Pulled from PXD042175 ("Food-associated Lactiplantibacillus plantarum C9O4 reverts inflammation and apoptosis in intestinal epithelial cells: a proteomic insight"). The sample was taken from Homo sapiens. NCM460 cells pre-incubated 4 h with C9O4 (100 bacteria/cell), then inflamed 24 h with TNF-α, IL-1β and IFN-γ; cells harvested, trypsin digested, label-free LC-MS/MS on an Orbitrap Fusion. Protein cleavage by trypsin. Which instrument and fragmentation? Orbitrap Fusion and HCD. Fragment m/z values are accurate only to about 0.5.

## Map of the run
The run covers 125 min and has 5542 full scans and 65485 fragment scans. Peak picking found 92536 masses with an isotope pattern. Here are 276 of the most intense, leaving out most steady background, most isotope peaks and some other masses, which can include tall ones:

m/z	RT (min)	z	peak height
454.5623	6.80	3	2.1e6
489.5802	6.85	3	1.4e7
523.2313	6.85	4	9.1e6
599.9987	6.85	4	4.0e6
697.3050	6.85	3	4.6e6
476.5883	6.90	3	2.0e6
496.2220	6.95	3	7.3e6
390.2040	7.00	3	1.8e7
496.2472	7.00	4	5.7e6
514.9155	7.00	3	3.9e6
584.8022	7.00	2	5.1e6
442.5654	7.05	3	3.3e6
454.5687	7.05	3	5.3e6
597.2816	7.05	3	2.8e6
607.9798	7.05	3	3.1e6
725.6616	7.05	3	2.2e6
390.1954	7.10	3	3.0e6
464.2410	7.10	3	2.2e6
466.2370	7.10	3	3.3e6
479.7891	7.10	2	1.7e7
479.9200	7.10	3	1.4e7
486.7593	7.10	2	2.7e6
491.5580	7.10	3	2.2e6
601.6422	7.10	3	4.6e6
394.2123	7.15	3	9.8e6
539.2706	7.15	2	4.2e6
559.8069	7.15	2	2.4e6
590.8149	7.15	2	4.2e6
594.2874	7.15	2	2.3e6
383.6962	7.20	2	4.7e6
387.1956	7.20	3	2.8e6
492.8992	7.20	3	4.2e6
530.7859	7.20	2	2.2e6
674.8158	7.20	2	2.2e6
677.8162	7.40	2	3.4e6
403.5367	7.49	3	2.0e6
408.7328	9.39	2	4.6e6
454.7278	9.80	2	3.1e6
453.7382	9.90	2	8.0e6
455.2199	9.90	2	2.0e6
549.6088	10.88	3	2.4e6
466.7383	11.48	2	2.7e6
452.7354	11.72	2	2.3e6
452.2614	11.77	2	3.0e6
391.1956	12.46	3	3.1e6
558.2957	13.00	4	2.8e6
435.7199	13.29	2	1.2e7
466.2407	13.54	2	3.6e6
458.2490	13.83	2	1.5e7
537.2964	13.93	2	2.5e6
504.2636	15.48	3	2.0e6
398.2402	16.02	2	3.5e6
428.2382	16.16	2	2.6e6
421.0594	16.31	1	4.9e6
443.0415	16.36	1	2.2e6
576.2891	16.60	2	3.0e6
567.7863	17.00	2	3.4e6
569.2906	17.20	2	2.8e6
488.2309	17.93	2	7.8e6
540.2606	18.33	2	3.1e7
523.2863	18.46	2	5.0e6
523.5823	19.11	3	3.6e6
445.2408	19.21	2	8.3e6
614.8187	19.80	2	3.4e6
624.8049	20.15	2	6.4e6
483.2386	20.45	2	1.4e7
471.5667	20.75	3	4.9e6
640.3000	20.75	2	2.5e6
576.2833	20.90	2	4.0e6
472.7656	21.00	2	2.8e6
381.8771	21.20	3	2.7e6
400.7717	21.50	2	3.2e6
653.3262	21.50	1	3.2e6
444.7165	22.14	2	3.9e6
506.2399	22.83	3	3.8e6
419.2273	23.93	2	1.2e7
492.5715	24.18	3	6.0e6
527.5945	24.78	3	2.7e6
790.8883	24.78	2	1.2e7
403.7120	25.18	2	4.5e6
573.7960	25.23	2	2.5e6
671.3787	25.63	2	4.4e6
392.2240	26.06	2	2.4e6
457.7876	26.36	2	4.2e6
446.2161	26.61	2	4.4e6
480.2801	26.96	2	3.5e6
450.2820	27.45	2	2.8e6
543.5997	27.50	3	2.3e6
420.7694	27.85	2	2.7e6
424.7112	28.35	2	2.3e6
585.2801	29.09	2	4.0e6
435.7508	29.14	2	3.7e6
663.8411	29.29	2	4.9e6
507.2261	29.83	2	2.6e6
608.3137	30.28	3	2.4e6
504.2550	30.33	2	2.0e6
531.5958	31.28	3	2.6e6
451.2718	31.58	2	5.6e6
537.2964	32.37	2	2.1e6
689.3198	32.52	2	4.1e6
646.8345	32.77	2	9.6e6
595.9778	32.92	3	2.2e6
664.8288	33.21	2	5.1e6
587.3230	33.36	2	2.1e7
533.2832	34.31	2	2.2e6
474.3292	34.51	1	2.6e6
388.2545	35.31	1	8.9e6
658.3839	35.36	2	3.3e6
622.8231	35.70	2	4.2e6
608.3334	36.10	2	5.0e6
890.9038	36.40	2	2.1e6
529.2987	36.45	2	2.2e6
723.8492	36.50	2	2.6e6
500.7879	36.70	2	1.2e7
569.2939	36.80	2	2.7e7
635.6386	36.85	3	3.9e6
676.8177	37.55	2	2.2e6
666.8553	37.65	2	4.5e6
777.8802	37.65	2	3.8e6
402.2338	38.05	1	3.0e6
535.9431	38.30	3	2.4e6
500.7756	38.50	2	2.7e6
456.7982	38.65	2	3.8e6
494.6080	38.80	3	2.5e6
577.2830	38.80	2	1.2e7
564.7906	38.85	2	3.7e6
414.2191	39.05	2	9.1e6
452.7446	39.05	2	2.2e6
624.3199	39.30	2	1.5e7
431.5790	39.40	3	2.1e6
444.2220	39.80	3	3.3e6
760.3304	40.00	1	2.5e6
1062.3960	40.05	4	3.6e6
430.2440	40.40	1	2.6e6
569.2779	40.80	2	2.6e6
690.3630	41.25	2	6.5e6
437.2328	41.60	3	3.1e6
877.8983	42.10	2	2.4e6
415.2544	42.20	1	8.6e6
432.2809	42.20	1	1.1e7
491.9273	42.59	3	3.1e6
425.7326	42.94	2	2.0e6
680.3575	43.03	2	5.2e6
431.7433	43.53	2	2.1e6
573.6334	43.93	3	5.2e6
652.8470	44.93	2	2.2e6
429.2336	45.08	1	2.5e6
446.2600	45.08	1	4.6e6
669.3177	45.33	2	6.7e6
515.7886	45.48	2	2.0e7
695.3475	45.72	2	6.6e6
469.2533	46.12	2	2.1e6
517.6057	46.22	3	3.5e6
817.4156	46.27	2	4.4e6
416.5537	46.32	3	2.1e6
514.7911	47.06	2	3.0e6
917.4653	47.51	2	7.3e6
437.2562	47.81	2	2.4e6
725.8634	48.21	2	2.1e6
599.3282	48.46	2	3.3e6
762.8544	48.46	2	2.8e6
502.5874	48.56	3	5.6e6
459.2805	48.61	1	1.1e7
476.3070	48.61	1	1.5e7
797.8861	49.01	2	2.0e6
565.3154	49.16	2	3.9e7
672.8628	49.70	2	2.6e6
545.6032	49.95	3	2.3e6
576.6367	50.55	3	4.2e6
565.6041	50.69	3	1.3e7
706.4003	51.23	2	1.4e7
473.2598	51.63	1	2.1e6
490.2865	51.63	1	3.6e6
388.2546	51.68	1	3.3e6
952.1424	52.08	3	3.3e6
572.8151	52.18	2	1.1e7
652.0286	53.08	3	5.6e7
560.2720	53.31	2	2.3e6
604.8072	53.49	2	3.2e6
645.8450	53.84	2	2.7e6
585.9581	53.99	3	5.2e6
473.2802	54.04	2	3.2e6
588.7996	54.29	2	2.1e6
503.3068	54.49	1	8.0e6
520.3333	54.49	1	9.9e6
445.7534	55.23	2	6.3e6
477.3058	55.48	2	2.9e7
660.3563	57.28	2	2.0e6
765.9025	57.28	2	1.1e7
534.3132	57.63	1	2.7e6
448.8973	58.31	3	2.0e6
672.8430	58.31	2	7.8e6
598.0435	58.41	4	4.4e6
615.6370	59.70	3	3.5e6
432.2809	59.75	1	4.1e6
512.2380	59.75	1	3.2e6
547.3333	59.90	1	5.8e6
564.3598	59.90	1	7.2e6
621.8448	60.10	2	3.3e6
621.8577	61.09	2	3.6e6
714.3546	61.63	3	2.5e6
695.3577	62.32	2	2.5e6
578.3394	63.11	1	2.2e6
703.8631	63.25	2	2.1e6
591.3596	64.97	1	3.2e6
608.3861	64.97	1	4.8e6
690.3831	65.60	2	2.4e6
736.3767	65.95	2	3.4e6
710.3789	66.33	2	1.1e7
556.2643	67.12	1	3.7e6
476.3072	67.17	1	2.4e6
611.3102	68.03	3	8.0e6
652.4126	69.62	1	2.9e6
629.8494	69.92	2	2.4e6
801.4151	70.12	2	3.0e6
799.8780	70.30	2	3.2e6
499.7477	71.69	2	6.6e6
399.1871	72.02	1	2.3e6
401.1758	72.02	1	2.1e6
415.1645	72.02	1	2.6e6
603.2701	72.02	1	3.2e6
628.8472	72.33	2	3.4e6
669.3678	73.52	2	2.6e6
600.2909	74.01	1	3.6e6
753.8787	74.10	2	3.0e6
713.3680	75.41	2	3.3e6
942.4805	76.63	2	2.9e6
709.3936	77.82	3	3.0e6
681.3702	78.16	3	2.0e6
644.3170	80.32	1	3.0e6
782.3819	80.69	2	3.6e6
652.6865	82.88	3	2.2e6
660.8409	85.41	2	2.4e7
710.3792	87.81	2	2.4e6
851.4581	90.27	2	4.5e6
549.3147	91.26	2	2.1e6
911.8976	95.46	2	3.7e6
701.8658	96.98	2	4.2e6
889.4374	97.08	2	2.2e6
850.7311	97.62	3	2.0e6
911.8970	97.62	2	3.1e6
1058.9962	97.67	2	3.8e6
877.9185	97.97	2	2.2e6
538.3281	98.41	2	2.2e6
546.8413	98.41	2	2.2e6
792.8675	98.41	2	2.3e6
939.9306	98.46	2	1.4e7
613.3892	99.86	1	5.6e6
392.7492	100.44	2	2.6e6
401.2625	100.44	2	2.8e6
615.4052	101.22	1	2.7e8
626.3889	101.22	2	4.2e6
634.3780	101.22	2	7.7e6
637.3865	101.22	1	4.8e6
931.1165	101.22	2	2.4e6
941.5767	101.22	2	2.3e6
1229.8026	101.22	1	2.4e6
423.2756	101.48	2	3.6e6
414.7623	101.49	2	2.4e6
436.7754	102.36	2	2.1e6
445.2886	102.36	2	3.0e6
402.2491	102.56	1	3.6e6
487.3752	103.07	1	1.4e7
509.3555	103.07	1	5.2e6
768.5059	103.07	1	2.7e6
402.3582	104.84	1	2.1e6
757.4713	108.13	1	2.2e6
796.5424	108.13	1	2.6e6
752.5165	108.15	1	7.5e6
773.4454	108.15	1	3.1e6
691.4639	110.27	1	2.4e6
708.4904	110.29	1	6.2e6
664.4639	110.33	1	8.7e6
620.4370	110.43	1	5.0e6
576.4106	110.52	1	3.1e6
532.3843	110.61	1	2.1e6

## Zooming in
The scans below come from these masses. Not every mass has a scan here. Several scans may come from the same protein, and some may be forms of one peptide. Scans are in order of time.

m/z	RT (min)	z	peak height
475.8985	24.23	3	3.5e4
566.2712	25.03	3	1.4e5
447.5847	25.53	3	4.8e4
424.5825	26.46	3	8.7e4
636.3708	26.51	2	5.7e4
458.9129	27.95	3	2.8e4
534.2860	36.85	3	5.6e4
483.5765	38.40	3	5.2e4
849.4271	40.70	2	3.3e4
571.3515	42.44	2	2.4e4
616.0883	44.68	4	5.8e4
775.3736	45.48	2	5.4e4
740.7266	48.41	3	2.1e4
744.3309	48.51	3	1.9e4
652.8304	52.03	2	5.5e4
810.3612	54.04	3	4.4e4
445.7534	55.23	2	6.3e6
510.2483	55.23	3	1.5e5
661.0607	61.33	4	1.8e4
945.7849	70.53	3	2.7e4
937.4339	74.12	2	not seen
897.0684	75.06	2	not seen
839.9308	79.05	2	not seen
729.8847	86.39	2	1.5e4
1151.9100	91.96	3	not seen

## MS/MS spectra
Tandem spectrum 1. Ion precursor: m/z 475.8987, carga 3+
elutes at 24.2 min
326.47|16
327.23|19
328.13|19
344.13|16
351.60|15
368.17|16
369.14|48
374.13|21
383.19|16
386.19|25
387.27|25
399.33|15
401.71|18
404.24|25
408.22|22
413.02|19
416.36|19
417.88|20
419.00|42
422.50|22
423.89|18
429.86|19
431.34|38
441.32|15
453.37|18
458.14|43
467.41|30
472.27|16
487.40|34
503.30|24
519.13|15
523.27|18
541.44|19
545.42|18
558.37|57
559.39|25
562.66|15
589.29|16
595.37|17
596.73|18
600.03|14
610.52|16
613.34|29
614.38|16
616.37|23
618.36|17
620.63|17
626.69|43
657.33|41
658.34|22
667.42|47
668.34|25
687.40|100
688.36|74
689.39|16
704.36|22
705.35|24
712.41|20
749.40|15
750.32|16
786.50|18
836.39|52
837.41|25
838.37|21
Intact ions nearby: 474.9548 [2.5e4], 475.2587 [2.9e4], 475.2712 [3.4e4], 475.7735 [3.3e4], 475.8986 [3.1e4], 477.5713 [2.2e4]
Sequence: TNSQKGASSTWMK
Match confidence: likely, 80%
Interpreted peaks: 562.66 y10^2; 616.37 b6; 687.40 b7; 431.34 b4 or b9^2

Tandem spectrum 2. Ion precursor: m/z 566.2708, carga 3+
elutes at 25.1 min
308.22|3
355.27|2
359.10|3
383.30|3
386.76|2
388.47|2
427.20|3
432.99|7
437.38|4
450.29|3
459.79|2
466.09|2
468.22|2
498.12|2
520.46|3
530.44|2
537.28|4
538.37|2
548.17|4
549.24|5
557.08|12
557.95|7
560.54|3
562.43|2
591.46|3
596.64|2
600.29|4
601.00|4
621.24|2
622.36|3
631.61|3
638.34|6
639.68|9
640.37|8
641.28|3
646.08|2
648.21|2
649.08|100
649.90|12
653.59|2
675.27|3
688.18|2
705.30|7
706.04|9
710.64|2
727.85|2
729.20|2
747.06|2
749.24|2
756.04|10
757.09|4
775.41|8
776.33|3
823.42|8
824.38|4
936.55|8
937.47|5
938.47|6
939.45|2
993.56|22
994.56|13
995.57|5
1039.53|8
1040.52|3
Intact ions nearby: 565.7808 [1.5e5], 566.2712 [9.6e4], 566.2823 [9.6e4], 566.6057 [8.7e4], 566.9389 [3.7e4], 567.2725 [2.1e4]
Sequence: SVTLPC(+57.02)TYHTSTSSR
Match confidence: confident, 99%
Interpreted peaks: 450.29 y4; 537.28 y5; 638.34 y6; 775.41 y7; 938.47 y8; 1039.53 y9; 600.29 y10^2; 649.08 y11^2; 756.04 y13^2; 383.30 b4-18; 640.37 b6-18; 641.28 b6-18 iso1; 776.33 y7 iso1; 939.45 y8 iso1; 1040.52 y9 iso1

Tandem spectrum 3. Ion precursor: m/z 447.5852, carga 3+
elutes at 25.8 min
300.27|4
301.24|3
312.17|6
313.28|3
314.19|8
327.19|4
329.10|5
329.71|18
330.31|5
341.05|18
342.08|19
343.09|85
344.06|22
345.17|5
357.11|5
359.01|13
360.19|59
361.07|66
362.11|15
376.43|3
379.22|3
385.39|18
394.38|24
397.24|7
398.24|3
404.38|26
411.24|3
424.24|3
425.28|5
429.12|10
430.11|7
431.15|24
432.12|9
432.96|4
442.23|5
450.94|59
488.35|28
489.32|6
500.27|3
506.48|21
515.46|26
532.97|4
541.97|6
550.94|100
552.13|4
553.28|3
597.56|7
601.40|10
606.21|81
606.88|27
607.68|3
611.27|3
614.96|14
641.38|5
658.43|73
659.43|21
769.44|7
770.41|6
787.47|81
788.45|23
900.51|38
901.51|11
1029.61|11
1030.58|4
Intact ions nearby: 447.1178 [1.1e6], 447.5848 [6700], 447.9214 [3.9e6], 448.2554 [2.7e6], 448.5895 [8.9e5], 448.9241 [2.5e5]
Sequence: SLEELSKLVPPE
Match confidence: probable, 90%
Interpreted peaks: 342.08 y3; 506.48 y9^2; 787.47 b7; 394.38 b7^2; 900.51 b8; 450.94 b8^2; 500.27 b9^2; 597.56 b11^2; 312.17 b3-18; 431.15 a4; 385.39 y7^2 or b7-18^2; 788.45 b7 iso1; 901.51 b8 iso1

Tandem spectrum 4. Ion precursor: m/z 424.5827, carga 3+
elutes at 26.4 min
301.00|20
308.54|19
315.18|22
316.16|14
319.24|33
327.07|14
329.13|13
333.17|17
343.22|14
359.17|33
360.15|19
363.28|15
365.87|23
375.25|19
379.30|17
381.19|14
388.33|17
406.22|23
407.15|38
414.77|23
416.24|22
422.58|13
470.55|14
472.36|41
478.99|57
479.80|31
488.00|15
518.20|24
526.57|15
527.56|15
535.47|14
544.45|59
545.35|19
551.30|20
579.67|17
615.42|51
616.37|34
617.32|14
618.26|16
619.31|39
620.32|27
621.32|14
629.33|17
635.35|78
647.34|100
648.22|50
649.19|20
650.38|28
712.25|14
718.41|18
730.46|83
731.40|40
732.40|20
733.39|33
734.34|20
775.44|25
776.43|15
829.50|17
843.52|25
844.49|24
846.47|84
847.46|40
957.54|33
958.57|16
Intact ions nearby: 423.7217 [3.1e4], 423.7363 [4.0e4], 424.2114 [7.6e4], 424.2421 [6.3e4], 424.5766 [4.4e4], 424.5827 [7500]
Sequence: LAKDSNTILLPS
Match confidence: probable, 90%
Interpreted peaks: 544.45 y10^2; 629.33 b6; 315.18 b6^2; 730.46 b7; 365.87 b7^2; 843.52 b8; 422.58 b8^2; 478.99 b9^2; 535.47 b10^2 or y10-18^2; 731.40 b7 iso1

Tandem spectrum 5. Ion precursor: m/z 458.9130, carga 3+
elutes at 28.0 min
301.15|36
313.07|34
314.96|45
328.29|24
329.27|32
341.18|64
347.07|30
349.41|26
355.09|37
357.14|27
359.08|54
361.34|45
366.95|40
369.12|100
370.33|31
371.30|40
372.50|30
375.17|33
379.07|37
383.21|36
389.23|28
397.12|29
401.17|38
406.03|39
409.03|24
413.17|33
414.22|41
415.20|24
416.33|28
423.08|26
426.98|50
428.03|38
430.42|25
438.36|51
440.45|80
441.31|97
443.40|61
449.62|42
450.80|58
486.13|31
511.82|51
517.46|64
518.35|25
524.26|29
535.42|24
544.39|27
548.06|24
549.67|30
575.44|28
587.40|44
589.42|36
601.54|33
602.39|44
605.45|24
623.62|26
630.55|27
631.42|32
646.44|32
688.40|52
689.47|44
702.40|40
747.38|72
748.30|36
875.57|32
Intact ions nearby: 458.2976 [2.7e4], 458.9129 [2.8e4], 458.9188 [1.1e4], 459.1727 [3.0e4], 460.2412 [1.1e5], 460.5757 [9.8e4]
Sequence: DGDVIKTEGATLR
Match confidence: confident, 99%
Interpreted peaks: 389.23 y3; 517.46 y5; 646.44 y6; 747.38 y7; 875.57 y8; 438.36 y8^2; 630.55 y12^2; 314.96 b6^2; 535.42 b11-18^2 or y10-18^2; 544.39 b11^2 or y10^2; 518.35 y5 iso1; 748.30 y7 iso1

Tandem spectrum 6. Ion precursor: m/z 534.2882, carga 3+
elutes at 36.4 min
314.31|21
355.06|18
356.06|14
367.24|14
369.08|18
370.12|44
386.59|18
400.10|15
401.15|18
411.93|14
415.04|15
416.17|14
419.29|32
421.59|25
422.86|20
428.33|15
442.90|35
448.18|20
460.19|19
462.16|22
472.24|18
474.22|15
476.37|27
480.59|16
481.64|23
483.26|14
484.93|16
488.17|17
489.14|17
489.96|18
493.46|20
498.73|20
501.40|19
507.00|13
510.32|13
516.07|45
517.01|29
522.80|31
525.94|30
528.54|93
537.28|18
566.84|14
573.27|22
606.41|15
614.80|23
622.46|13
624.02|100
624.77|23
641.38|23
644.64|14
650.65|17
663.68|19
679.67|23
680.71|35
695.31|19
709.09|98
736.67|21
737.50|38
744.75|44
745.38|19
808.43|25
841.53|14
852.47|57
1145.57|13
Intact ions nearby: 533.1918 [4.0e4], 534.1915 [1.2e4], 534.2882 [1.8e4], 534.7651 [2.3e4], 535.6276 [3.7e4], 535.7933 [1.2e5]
Sequence: LAGLTC(+57.02)SGAEGLARPK
Match confidence: confident, 98%
Interpreted peaks: 400.10 y3; 641.38 y6; 841.53 y8; 421.59 y8^2; 493.46 y10^2; 1145.57 y11; 573.27 y11^2; 624.02 y12^2; 680.71 y13^2; 709.09 y14^2; 744.75 y15^2; 355.06 b4; 679.67 b14^2; 528.54 prec-18^3

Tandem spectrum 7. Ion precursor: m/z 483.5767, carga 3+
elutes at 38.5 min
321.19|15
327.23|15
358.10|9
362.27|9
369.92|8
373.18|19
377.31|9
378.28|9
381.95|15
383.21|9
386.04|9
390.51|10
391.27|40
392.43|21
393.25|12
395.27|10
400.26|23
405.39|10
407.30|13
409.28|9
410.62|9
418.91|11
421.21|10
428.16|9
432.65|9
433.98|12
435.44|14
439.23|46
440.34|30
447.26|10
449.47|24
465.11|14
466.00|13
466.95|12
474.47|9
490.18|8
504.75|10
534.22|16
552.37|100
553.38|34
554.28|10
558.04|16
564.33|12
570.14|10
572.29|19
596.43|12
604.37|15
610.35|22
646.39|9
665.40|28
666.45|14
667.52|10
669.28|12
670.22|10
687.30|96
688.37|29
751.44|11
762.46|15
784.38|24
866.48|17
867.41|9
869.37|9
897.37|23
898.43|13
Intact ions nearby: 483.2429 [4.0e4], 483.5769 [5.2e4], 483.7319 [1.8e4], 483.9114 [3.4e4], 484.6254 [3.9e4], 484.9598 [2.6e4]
Sequence: MPWHDIASAVHGK
Match confidence: unlikely, 35%
Also possible: YADAIFTNSYRK, unlikely, 5%
The fragments do not clearly separate these candidates.
Interpreted peaks for the leading candidate: 669.28 y7; 449.47 y9^2; 552.37 b4; 553.38 b4 iso1

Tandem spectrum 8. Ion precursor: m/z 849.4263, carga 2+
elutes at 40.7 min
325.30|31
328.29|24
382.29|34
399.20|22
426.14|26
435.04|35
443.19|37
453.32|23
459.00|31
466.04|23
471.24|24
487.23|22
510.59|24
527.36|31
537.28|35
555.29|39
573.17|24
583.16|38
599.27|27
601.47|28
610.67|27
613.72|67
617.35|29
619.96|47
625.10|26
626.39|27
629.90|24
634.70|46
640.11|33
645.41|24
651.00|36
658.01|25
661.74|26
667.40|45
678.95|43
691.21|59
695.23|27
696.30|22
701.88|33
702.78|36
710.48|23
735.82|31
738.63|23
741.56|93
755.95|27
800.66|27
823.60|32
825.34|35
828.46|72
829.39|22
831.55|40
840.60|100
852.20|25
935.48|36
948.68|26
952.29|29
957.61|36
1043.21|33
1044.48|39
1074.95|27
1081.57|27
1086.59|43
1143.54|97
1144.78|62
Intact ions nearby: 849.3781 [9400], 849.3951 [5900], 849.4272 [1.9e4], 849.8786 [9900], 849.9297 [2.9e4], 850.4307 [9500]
Sequence: GLGAGAGAGEESPATSLPR
Match confidence: probable, 90%
Interpreted peaks: 573.17 y5; 741.56 y7; 828.46 y8; 957.61 y9; 1086.59 y10; 1143.54 y11; 555.29 b8; 626.39 y6-18; 537.28 b8-18; 328.29 a5; 399.20 a6; 840.60 prec-18^2; 829.39 y8 iso1

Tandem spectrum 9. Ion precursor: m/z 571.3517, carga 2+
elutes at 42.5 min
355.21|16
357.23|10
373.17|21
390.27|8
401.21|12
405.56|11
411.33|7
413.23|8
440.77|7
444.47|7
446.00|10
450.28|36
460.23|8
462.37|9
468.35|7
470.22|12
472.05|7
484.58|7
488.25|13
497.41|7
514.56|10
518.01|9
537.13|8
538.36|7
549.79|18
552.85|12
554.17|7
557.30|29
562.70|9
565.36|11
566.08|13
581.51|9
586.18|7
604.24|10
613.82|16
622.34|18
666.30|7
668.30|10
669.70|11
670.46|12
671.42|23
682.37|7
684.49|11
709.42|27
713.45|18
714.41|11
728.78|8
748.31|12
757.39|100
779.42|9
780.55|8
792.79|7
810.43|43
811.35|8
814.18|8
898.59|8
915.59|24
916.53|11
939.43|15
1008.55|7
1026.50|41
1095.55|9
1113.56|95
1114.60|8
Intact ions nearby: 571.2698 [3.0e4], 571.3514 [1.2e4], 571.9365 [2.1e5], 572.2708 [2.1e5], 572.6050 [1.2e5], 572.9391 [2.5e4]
Sequence: DLKTVLSLPR
Match confidence: probable, 95%
Interpreted peaks: 684.49 y6; 1026.50 y9; 357.23 b3; 557.30 b5; 670.46 b6; 757.39 b7; 666.30 y6-18; 1008.55 y9-18

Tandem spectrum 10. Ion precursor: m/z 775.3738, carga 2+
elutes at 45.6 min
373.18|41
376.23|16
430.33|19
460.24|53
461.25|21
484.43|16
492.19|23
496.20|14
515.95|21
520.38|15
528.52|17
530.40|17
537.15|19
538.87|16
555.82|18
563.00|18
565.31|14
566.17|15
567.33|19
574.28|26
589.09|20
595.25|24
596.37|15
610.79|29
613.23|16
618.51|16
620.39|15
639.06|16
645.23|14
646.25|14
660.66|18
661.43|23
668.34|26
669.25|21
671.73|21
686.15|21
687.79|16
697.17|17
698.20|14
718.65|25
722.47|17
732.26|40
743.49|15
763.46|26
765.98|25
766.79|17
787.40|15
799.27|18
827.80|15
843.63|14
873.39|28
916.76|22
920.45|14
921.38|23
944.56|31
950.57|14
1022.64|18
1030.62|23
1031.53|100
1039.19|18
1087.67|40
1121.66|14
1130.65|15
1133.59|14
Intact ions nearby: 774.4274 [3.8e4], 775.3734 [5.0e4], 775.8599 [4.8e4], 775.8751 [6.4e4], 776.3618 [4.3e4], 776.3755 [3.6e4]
Sequence: SPYDGNETLLSPEK
Match confidence: confident, 99%
Interpreted peaks: 373.18 y3; 460.24 y4; 787.40 y7; 916.76 y8; 1030.62 y9; 515.95 y9^2; 1087.67 y10; 732.26 y13^2; 520.38 b5; 763.46 b7; 492.19 a5; 461.25 y4 iso1

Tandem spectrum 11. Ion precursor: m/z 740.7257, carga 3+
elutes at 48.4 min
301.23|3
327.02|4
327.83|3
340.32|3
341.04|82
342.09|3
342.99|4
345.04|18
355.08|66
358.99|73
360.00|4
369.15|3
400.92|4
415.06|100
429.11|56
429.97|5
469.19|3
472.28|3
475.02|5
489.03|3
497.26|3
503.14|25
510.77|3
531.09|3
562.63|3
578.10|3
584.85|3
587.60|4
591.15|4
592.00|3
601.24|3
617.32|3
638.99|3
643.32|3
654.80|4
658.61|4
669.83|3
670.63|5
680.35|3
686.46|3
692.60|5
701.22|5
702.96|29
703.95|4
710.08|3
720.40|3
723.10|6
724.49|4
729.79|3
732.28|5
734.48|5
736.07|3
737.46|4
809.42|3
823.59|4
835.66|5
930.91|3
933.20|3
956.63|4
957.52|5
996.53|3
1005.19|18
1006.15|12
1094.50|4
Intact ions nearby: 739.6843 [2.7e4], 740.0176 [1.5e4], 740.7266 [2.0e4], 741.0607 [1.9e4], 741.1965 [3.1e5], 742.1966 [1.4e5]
Sequence: no confident match

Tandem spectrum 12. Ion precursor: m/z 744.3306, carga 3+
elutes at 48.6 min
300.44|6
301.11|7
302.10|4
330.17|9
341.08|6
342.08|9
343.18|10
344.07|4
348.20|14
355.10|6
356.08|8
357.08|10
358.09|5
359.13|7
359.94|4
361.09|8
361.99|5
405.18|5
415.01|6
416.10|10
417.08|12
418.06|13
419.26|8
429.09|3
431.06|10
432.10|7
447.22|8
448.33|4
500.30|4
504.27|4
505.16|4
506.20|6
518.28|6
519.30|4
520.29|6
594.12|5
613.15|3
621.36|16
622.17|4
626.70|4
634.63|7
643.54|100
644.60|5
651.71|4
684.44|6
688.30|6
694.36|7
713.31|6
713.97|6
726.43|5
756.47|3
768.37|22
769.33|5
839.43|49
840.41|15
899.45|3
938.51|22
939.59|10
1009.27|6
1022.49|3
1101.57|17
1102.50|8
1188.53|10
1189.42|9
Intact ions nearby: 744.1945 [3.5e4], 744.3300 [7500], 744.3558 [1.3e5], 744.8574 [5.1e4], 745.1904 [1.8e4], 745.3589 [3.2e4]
Sequence: DSESWDHSGGAGDSSRSPAGLR
Match confidence: probable, 90%
Interpreted peaks: 416.10 y4; 839.43 b7-18; 840.41 b7-18 iso1

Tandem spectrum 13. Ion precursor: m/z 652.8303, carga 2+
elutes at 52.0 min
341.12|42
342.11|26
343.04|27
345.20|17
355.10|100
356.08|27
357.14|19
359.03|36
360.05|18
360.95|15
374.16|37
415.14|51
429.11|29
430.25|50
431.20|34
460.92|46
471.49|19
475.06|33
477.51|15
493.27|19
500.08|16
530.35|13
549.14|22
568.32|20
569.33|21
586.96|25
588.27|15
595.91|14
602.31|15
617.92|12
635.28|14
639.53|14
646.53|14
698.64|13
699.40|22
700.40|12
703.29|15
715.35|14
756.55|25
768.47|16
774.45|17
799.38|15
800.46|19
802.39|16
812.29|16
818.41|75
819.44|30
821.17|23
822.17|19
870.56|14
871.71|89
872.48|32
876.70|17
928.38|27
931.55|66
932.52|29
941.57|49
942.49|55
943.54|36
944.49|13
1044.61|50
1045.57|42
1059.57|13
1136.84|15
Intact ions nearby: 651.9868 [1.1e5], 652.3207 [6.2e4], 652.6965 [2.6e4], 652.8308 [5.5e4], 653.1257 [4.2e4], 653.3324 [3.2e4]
Sequence: NC(+57.02)VIDDTLQVK
Match confidence: probable, 95%
Interpreted peaks: 588.27 y5; 703.29 y6; 818.41 y7; 931.55 y8; 595.91 y10^2; 602.31 b5; 1059.57 b9; 374.16 b3 or y3; 819.44 y7 iso1; 932.52 y8 iso1

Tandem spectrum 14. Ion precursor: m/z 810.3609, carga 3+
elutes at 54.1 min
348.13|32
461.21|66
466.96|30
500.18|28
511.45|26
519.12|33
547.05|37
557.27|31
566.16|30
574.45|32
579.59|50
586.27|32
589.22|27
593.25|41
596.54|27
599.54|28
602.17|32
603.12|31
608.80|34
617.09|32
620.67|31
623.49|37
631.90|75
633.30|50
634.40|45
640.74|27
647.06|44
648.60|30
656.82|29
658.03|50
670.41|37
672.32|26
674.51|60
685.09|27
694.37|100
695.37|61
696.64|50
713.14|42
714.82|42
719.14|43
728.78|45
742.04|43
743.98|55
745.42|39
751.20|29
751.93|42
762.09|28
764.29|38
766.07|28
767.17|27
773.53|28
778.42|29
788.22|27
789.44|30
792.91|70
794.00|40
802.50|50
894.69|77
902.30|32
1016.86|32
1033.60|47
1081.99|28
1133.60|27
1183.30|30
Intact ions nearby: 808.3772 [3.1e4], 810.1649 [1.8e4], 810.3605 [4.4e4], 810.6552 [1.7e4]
Sequence: VFEKDFGPIDPEC(+57.02)TC(+57.02)PTC(+57.02)QK as its M+1 isotope
Match confidence: likely, 75%
Interpreted peaks: 633.30 y5; 1183.30 y9; 640.74 y10^2; 685.09 y17^3; 1033.60 b9; 623.49 b11^2; 348.13 a3

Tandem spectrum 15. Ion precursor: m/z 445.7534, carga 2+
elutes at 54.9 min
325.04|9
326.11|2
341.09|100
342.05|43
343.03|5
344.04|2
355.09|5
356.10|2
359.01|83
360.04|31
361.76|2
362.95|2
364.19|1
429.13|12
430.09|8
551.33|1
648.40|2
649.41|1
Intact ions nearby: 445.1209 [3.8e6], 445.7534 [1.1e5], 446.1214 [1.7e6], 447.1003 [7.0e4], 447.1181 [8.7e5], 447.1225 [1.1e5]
Sequence: FLVTADPK
Match confidence: likely, 65%
Interpreted peaks: 359.01 y3; 341.09 y3-18

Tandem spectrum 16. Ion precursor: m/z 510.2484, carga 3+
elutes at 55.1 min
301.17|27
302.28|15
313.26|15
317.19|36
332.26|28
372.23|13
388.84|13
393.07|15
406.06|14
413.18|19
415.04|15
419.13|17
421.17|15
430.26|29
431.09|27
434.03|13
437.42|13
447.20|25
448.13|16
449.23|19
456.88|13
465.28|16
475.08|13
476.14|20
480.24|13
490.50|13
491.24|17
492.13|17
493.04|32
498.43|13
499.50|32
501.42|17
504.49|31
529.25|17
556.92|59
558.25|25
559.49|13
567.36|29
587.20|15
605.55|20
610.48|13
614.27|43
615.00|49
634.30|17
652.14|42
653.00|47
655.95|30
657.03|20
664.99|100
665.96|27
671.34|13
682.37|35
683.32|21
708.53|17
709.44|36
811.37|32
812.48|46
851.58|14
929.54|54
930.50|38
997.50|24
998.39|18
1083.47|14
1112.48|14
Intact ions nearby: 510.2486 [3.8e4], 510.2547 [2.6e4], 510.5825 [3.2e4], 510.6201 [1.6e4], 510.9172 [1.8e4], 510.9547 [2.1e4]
Sequence: WDLEISLDSGHEK
Match confidence: confident, 99%
Interpreted peaks: 413.18 y3; 393.07 y7^2; 493.04 y9^2; 614.27 y11^2; 415.04 b3; 504.49 prec-18^3

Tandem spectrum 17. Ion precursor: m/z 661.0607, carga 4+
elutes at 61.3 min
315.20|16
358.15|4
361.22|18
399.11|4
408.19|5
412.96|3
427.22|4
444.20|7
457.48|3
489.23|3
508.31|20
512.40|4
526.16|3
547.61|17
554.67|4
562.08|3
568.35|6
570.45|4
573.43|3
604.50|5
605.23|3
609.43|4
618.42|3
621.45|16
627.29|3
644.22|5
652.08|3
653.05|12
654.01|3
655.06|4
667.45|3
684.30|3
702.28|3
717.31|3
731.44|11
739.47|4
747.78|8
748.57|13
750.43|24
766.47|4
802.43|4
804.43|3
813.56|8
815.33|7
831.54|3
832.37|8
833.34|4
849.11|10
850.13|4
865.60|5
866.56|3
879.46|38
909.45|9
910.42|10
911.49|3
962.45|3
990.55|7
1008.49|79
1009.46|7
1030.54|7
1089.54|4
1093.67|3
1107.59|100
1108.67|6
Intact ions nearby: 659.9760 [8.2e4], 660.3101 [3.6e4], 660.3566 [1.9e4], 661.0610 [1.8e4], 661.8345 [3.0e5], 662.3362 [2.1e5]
Sequence: LC(+57.02)SVEQDLAMGSDAEGEKIKDSMK
Match confidence: probable, 90%
Interpreted peaks: 813.56 y15^2; 849.11 y16^2; 361.22 b3; 717.31 b6; 815.33 b7-17; 1008.49 b19-18^2; 832.37 b7 or b16^2

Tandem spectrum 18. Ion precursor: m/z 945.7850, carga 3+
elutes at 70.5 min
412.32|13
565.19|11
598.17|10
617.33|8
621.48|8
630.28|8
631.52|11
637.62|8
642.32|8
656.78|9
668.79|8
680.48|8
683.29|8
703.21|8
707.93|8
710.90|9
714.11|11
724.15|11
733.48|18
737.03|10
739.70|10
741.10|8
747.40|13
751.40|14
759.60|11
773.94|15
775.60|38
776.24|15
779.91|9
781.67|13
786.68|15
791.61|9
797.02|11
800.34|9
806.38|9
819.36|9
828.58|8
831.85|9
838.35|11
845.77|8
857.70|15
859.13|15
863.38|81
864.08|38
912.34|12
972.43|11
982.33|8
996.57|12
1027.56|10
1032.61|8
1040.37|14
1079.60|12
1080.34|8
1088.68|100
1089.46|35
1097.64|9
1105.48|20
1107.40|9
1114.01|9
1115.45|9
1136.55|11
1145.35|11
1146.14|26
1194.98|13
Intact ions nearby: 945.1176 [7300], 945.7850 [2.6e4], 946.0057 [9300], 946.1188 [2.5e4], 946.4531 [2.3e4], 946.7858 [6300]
Sequence: none found

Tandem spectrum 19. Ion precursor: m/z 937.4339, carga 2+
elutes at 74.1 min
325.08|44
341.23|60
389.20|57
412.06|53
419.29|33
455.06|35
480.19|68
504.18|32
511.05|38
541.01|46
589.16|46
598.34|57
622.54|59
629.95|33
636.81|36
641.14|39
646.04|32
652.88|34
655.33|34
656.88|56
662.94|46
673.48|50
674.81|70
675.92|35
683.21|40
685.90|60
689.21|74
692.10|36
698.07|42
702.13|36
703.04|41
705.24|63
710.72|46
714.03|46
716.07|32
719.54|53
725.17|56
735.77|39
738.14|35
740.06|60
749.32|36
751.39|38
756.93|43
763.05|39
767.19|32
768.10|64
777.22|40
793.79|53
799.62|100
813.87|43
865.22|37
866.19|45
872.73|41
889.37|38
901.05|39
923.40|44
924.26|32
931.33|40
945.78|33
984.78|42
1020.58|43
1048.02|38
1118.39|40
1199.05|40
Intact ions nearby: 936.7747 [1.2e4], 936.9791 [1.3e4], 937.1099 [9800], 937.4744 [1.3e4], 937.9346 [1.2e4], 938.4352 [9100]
Sequence: KTTPANPVGPSGGMSDDDK
Match confidence: possible, 60%
Interpreted peaks: 710.72 b7

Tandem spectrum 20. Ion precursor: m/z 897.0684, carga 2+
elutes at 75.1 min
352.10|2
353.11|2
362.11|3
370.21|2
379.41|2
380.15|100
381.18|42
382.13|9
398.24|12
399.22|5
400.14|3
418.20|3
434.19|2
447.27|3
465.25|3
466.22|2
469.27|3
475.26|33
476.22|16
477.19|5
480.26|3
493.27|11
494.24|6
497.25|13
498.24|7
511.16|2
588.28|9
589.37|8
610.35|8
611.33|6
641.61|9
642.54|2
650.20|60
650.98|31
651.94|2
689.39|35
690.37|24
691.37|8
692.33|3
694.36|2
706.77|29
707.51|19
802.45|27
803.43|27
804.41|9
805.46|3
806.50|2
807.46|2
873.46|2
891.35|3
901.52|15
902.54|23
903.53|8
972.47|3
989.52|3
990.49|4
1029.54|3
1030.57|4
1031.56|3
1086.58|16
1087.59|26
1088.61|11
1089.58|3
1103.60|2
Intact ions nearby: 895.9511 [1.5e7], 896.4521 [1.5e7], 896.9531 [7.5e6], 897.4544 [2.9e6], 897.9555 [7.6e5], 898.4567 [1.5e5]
Sequence: KKPPPRPTAPKPLLPR
Match confidence: probable, 90%
Interpreted peaks: 497.25 y9^2; 902.54 b8; 480.26 y4-18; 802.45 y7-18; 434.19 b4-17; 903.53 b8 iso1

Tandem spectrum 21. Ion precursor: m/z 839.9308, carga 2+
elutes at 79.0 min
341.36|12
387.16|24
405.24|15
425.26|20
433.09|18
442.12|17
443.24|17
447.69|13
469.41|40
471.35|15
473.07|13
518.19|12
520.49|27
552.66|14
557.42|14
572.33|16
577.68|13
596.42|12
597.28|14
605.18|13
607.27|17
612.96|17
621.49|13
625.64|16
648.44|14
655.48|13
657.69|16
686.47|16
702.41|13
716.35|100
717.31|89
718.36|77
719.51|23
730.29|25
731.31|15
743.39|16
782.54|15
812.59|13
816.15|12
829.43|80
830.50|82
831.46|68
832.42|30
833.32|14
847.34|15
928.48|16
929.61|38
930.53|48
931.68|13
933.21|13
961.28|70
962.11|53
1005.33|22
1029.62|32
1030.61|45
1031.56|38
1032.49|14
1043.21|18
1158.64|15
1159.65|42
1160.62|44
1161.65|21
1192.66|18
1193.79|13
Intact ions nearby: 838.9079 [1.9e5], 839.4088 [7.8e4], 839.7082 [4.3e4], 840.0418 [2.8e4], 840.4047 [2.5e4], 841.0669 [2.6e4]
Sequence: VPSSGYGQQGISKTNR
Match confidence: possible, 50%
Interpreted peaks: 518.19 y4; 605.18 y5; 1031.56 y9; 648.44 b7; 961.28 b10; 830.50 prec-18^2; 962.11 b10 iso1; 1032.49 y9 iso1

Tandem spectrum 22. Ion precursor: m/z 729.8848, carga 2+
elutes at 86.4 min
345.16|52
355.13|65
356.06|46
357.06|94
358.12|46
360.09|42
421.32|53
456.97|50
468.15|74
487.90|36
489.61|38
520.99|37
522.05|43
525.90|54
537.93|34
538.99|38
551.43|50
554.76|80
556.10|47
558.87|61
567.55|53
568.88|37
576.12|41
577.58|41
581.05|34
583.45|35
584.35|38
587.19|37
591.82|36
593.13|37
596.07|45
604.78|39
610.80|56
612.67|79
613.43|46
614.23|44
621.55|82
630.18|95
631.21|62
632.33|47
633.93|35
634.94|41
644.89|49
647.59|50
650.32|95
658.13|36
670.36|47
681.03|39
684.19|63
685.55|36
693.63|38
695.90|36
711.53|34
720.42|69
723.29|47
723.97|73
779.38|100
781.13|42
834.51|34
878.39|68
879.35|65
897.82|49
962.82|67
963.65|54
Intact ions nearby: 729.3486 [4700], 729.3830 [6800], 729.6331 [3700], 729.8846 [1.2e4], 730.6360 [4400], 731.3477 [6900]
Sequence: (-17.03)-QENIVELKEAFR
Match confidence: likely, 65%
Interpreted peaks: 650.32 y5; 355.13 b3; 468.15 b4

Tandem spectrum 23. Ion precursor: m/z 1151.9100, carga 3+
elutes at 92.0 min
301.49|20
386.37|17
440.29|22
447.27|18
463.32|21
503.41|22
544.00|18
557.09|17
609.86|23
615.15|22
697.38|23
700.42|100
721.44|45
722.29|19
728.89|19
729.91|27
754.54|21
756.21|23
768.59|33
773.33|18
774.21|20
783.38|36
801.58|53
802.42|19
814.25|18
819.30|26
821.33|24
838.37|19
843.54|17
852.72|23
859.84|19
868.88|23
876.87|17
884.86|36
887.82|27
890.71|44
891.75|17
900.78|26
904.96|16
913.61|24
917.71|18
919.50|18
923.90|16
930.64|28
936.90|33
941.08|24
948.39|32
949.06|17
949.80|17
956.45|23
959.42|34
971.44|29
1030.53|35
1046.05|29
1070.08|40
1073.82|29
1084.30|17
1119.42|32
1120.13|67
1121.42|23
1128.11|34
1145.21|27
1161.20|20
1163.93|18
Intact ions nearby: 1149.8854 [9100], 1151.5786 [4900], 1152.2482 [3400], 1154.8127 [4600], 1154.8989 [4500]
Sequence: HFPELADSAINAQLDLC(+57.02)EDEDVSIRRQAIK
Match confidence: probable, 90%
Interpreted peaks: 386.37 y6^2; 884.86 y7; 971.44 y8; 1030.53 y17^2; 948.39 b17^2; 754.54 b14^2 or y6-17

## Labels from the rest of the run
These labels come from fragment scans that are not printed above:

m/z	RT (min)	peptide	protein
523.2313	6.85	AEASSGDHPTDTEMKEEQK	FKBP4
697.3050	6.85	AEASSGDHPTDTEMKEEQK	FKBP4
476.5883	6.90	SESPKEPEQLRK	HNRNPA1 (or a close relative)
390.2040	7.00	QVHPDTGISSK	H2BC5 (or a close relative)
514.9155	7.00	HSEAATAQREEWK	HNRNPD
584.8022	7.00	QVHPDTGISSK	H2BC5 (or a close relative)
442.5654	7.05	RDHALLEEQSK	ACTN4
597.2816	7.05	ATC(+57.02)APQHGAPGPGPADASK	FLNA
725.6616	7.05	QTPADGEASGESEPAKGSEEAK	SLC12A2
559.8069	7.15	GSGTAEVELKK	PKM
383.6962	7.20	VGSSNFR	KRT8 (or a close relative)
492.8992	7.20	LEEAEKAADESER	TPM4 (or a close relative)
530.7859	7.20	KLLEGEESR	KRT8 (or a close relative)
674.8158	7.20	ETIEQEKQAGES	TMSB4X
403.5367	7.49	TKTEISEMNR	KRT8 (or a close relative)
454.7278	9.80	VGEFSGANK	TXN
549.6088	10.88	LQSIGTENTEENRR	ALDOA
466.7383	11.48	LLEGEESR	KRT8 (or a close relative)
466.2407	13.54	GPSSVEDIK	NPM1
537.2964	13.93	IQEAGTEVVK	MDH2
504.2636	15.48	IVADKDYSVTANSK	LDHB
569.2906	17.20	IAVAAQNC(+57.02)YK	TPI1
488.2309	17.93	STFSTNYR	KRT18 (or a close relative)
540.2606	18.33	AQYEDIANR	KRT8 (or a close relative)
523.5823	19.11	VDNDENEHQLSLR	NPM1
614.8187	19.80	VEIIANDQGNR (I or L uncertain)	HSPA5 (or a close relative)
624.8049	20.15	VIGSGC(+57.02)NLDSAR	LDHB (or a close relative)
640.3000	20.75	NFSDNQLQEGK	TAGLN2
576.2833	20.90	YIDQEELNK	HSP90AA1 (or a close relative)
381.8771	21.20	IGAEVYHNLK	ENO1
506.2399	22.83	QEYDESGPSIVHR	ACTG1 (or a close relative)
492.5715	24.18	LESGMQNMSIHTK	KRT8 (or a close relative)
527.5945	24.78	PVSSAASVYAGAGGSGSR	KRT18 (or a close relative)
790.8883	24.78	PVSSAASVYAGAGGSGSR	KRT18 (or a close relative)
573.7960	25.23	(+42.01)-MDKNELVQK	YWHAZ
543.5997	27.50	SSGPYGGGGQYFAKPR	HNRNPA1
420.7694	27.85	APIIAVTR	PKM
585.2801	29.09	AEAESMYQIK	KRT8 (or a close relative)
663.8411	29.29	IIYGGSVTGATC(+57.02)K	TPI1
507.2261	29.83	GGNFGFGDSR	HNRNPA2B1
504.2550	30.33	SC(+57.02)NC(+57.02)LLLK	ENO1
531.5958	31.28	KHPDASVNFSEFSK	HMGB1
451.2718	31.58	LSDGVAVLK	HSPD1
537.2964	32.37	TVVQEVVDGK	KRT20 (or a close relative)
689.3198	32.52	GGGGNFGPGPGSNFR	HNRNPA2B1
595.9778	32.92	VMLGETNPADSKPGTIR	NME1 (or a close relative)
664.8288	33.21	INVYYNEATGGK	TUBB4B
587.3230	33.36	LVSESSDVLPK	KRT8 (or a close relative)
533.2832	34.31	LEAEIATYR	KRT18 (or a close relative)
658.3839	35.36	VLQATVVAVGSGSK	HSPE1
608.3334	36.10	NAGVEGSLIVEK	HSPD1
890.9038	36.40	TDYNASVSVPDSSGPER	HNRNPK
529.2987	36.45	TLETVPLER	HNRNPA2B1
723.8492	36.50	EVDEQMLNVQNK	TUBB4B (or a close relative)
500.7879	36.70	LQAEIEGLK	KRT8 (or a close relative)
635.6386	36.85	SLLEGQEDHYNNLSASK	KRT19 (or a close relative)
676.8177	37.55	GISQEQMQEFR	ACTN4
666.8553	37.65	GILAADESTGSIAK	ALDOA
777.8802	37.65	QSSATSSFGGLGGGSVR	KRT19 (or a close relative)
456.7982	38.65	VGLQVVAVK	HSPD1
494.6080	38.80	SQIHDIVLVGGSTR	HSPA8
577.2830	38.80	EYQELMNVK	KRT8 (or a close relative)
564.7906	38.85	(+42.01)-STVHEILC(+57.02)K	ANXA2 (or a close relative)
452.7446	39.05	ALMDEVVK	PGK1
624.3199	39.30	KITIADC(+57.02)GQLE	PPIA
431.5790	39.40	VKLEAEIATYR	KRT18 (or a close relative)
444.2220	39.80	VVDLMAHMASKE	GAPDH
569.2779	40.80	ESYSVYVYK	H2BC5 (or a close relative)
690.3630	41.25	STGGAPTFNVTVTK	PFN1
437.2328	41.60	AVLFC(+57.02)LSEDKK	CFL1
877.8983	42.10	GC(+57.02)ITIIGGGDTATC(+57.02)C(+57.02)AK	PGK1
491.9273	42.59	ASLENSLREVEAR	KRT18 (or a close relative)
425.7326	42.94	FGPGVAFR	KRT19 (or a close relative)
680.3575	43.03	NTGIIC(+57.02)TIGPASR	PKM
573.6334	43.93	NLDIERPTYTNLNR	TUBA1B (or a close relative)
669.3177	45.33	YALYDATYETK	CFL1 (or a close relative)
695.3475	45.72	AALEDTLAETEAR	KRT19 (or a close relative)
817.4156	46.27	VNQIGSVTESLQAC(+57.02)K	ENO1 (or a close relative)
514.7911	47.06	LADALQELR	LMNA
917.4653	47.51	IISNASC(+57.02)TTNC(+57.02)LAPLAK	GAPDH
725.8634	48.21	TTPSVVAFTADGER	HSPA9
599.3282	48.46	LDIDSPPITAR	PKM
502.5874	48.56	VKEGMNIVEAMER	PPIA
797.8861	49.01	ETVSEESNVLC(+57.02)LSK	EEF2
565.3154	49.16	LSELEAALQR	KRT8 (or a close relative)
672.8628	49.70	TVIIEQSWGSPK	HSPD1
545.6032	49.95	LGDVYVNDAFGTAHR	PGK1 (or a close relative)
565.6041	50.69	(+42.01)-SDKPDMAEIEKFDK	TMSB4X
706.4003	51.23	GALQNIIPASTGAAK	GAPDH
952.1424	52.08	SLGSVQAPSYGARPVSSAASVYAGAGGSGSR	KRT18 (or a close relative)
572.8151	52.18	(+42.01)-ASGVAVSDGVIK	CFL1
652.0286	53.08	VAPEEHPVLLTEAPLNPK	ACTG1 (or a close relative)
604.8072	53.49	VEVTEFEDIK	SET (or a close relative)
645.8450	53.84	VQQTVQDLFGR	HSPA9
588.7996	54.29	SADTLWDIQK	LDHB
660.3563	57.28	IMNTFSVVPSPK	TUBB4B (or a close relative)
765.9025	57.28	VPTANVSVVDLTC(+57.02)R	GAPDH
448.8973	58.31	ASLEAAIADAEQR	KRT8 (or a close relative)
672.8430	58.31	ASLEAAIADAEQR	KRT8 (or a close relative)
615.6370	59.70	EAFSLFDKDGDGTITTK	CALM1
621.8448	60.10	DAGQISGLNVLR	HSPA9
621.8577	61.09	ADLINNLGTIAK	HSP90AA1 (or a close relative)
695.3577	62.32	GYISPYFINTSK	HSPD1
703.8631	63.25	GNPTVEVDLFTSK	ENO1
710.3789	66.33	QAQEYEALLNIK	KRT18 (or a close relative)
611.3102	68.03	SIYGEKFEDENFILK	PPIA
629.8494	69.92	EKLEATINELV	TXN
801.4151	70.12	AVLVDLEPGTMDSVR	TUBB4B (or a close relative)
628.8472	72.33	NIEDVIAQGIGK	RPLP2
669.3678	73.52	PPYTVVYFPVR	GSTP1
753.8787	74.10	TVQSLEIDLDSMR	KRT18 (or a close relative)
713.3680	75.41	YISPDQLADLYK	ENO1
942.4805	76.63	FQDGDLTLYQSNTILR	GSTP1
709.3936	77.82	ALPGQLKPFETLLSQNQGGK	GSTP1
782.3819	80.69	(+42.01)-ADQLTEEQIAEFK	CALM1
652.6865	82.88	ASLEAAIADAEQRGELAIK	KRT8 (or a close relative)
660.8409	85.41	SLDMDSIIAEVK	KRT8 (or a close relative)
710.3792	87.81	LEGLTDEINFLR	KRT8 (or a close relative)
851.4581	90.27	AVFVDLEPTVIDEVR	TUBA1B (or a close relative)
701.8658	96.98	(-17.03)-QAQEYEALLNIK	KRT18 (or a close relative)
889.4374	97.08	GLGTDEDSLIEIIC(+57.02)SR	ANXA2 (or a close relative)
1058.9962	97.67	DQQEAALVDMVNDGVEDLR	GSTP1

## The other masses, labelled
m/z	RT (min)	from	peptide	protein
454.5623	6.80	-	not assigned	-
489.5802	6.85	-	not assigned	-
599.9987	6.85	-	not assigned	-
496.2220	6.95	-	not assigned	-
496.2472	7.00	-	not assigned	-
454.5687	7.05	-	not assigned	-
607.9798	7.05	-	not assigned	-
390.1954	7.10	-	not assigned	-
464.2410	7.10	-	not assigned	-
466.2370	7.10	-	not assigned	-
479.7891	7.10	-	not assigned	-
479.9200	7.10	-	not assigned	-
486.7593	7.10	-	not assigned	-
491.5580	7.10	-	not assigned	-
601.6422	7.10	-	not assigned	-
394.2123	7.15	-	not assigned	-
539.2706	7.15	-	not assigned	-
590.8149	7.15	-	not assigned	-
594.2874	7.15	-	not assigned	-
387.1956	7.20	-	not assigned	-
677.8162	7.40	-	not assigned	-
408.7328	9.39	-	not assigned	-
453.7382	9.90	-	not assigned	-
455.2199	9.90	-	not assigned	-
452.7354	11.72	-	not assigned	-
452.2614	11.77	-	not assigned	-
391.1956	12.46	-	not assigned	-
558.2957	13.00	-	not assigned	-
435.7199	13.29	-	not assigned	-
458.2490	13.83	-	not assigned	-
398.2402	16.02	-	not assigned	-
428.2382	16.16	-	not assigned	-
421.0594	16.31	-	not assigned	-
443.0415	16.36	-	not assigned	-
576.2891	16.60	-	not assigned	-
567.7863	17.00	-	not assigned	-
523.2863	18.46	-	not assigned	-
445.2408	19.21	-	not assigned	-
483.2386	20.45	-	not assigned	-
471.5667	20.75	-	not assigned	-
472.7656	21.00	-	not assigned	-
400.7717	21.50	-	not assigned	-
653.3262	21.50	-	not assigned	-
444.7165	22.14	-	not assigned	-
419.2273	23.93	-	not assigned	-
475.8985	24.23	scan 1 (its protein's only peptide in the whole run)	TNSQKGASSTWMK (uncertain)	CEBPZ, if the peptide is right (rests on one peptide)
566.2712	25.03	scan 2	SVTLPC(+57.02)TYHTSTSSR	GPA33
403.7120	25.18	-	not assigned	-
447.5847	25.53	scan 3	SLEELSKLVPPE	ATP2C1
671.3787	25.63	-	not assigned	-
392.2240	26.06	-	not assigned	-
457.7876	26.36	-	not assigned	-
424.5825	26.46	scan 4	LAKDSNTILLPS	STOML2
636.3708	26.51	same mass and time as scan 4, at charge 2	LAKDSNTILLPS	STOML2
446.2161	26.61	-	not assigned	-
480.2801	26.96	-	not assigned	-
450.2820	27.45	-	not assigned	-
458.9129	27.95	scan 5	DGDVIKTEGATLR	LACTB2
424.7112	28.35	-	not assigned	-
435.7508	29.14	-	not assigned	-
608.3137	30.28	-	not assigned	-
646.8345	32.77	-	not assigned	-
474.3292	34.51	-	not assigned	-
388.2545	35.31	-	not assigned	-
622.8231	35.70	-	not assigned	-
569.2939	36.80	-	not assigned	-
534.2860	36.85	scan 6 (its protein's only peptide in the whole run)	LAGLTC(+57.02)SGAEGLARPK	NUDT8 (rests on one peptide)
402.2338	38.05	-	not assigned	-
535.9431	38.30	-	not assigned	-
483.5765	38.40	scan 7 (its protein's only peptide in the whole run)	MPWHDIASAVHGK (only a guess)	PLD1, if the peptide is right (rests on one peptide)
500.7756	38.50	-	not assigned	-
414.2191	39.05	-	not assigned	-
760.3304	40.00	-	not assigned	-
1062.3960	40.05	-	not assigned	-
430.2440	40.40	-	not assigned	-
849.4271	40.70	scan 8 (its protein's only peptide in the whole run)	GLGAGAGAGEESPATSLPR	PGRMC2 (rests on one peptide)
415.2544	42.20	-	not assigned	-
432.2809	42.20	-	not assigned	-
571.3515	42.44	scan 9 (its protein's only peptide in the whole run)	DLKTVLSLPR	ADGRA1 (rests on one peptide)
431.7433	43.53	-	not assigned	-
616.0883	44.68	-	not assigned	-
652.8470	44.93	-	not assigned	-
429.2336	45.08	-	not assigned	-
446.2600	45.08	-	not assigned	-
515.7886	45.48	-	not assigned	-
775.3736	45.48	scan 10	SPYDGNETLLSPEK	QTRT1
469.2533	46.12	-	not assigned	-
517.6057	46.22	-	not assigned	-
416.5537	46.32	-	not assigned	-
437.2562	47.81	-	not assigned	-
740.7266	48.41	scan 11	not assigned	-
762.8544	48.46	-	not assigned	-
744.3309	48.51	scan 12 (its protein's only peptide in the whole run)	DSESWDHSGGAGDSSRSPAGLR	RPH3A (rests on one peptide)
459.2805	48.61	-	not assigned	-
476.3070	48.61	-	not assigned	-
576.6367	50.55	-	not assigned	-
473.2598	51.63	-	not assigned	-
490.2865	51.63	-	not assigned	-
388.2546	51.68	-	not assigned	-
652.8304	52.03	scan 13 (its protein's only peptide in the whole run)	NC(+57.02)VIDDTLQVK	RYK (rests on one peptide)
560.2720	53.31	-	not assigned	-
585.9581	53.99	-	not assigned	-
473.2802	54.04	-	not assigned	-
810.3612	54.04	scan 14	VFEKDFGPIDPEC(+57.02)TC(+57.02)PTC(+57.02)QK as its M+1 isotope (uncertain)	QTRT1, if the peptide is right
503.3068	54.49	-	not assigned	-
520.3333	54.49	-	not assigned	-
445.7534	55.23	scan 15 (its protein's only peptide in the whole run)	FLVTADPK (uncertain)	PRUNE2, if the peptide is right (rests on one peptide)
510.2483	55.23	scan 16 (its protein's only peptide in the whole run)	WDLEISLDSGHEK	FCGR1A (rests on one peptide)
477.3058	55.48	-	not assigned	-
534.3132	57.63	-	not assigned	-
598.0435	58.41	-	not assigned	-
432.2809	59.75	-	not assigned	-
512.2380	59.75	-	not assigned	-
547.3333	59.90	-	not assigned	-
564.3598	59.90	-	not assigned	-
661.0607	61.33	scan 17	LC(+57.02)SVEQDLAMGSDAEGEKIKDSMK	STXBP2
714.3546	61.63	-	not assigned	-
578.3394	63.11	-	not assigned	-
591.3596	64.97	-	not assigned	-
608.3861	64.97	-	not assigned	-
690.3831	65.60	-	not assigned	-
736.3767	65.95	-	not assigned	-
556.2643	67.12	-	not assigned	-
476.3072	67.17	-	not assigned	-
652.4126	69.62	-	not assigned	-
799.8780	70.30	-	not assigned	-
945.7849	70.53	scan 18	not assigned	-
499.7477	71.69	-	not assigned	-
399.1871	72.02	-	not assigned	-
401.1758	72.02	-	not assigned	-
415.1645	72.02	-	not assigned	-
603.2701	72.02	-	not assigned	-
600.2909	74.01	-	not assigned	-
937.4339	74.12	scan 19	KTTPANPVGPSGGMSDDDK (uncertain)	COG2, if the peptide is right
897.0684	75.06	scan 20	KKPPPRPTAPKPLLPR	PTPN23
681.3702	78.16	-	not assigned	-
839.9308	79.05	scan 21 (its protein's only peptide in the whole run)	VPSSGYGQQGISKTNR (only a guess)	LRRC9, if the peptide is right (rests on one peptide)
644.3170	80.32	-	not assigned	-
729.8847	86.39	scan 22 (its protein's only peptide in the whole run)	(-17.03)-QENIVELKEAFR (uncertain)	CDKL5, if the peptide is right (rests on one peptide)
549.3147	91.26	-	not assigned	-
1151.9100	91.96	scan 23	HFPELADSAINAQLDLC(+57.02)EDEDVSIRRQAIK	API5 (or a close relative)
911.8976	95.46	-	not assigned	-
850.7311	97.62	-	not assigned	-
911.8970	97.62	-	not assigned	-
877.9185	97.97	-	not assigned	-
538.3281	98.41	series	likely a PEG-type polymer or detergent, one of a series 44.026 Da apart in neutral mass	-
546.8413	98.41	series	likely a PEG-type polymer or detergent, one of a series 44.026 Da apart in neutral mass	-
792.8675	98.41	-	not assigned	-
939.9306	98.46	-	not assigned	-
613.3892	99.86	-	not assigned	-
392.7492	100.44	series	likely a PEG-type polymer or detergent, one of a series 44.026 Da apart in neutral mass	-
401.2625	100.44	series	likely a PEG-type polymer or detergent, one of a series 44.026 Da apart in neutral mass	-
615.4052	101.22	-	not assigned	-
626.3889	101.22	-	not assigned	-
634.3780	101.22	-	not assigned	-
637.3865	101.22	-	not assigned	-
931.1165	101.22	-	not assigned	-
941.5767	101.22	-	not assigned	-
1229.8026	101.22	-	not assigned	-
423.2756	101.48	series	likely a PEG-type polymer or detergent, one of a series 44.026 Da apart in neutral mass	-
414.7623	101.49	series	likely a PEG-type polymer or detergent, one of a series 44.026 Da apart in neutral mass	-
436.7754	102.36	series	likely a PEG-type polymer or detergent, one of a series 44.026 Da apart in neutral mass	-
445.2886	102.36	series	likely a PEG-type polymer or detergent, one of a series 44.026 Da apart in neutral mass	-
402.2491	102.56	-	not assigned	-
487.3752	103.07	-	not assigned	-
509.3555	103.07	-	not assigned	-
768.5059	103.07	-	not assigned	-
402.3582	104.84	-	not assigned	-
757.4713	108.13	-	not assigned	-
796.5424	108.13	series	likely a PEG-type polymer or detergent, one of a series 44.026 Da apart in neutral mass	-
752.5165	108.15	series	likely a PEG-type polymer or detergent, one of a series 44.026 Da apart in neutral mass	-
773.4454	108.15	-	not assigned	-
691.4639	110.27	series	likely a PEG-type polymer or detergent, one of a series 44.026 Da apart in neutral mass	-
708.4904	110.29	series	likely a PEG-type polymer or detergent, one of a series 44.026 Da apart in neutral mass	-
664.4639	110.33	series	likely a PEG-type polymer or detergent, one of a series 44.026 Da apart in neutral mass	-
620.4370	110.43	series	likely a PEG-type polymer or detergent, one of a series 44.026 Da apart in neutral mass	-
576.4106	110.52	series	likely a PEG-type polymer or detergent, one of a series 44.026 Da apart in neutral mass	-
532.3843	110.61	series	likely a PEG-type polymer or detergent, one of a series 44.026 Da apart in neutral mass	-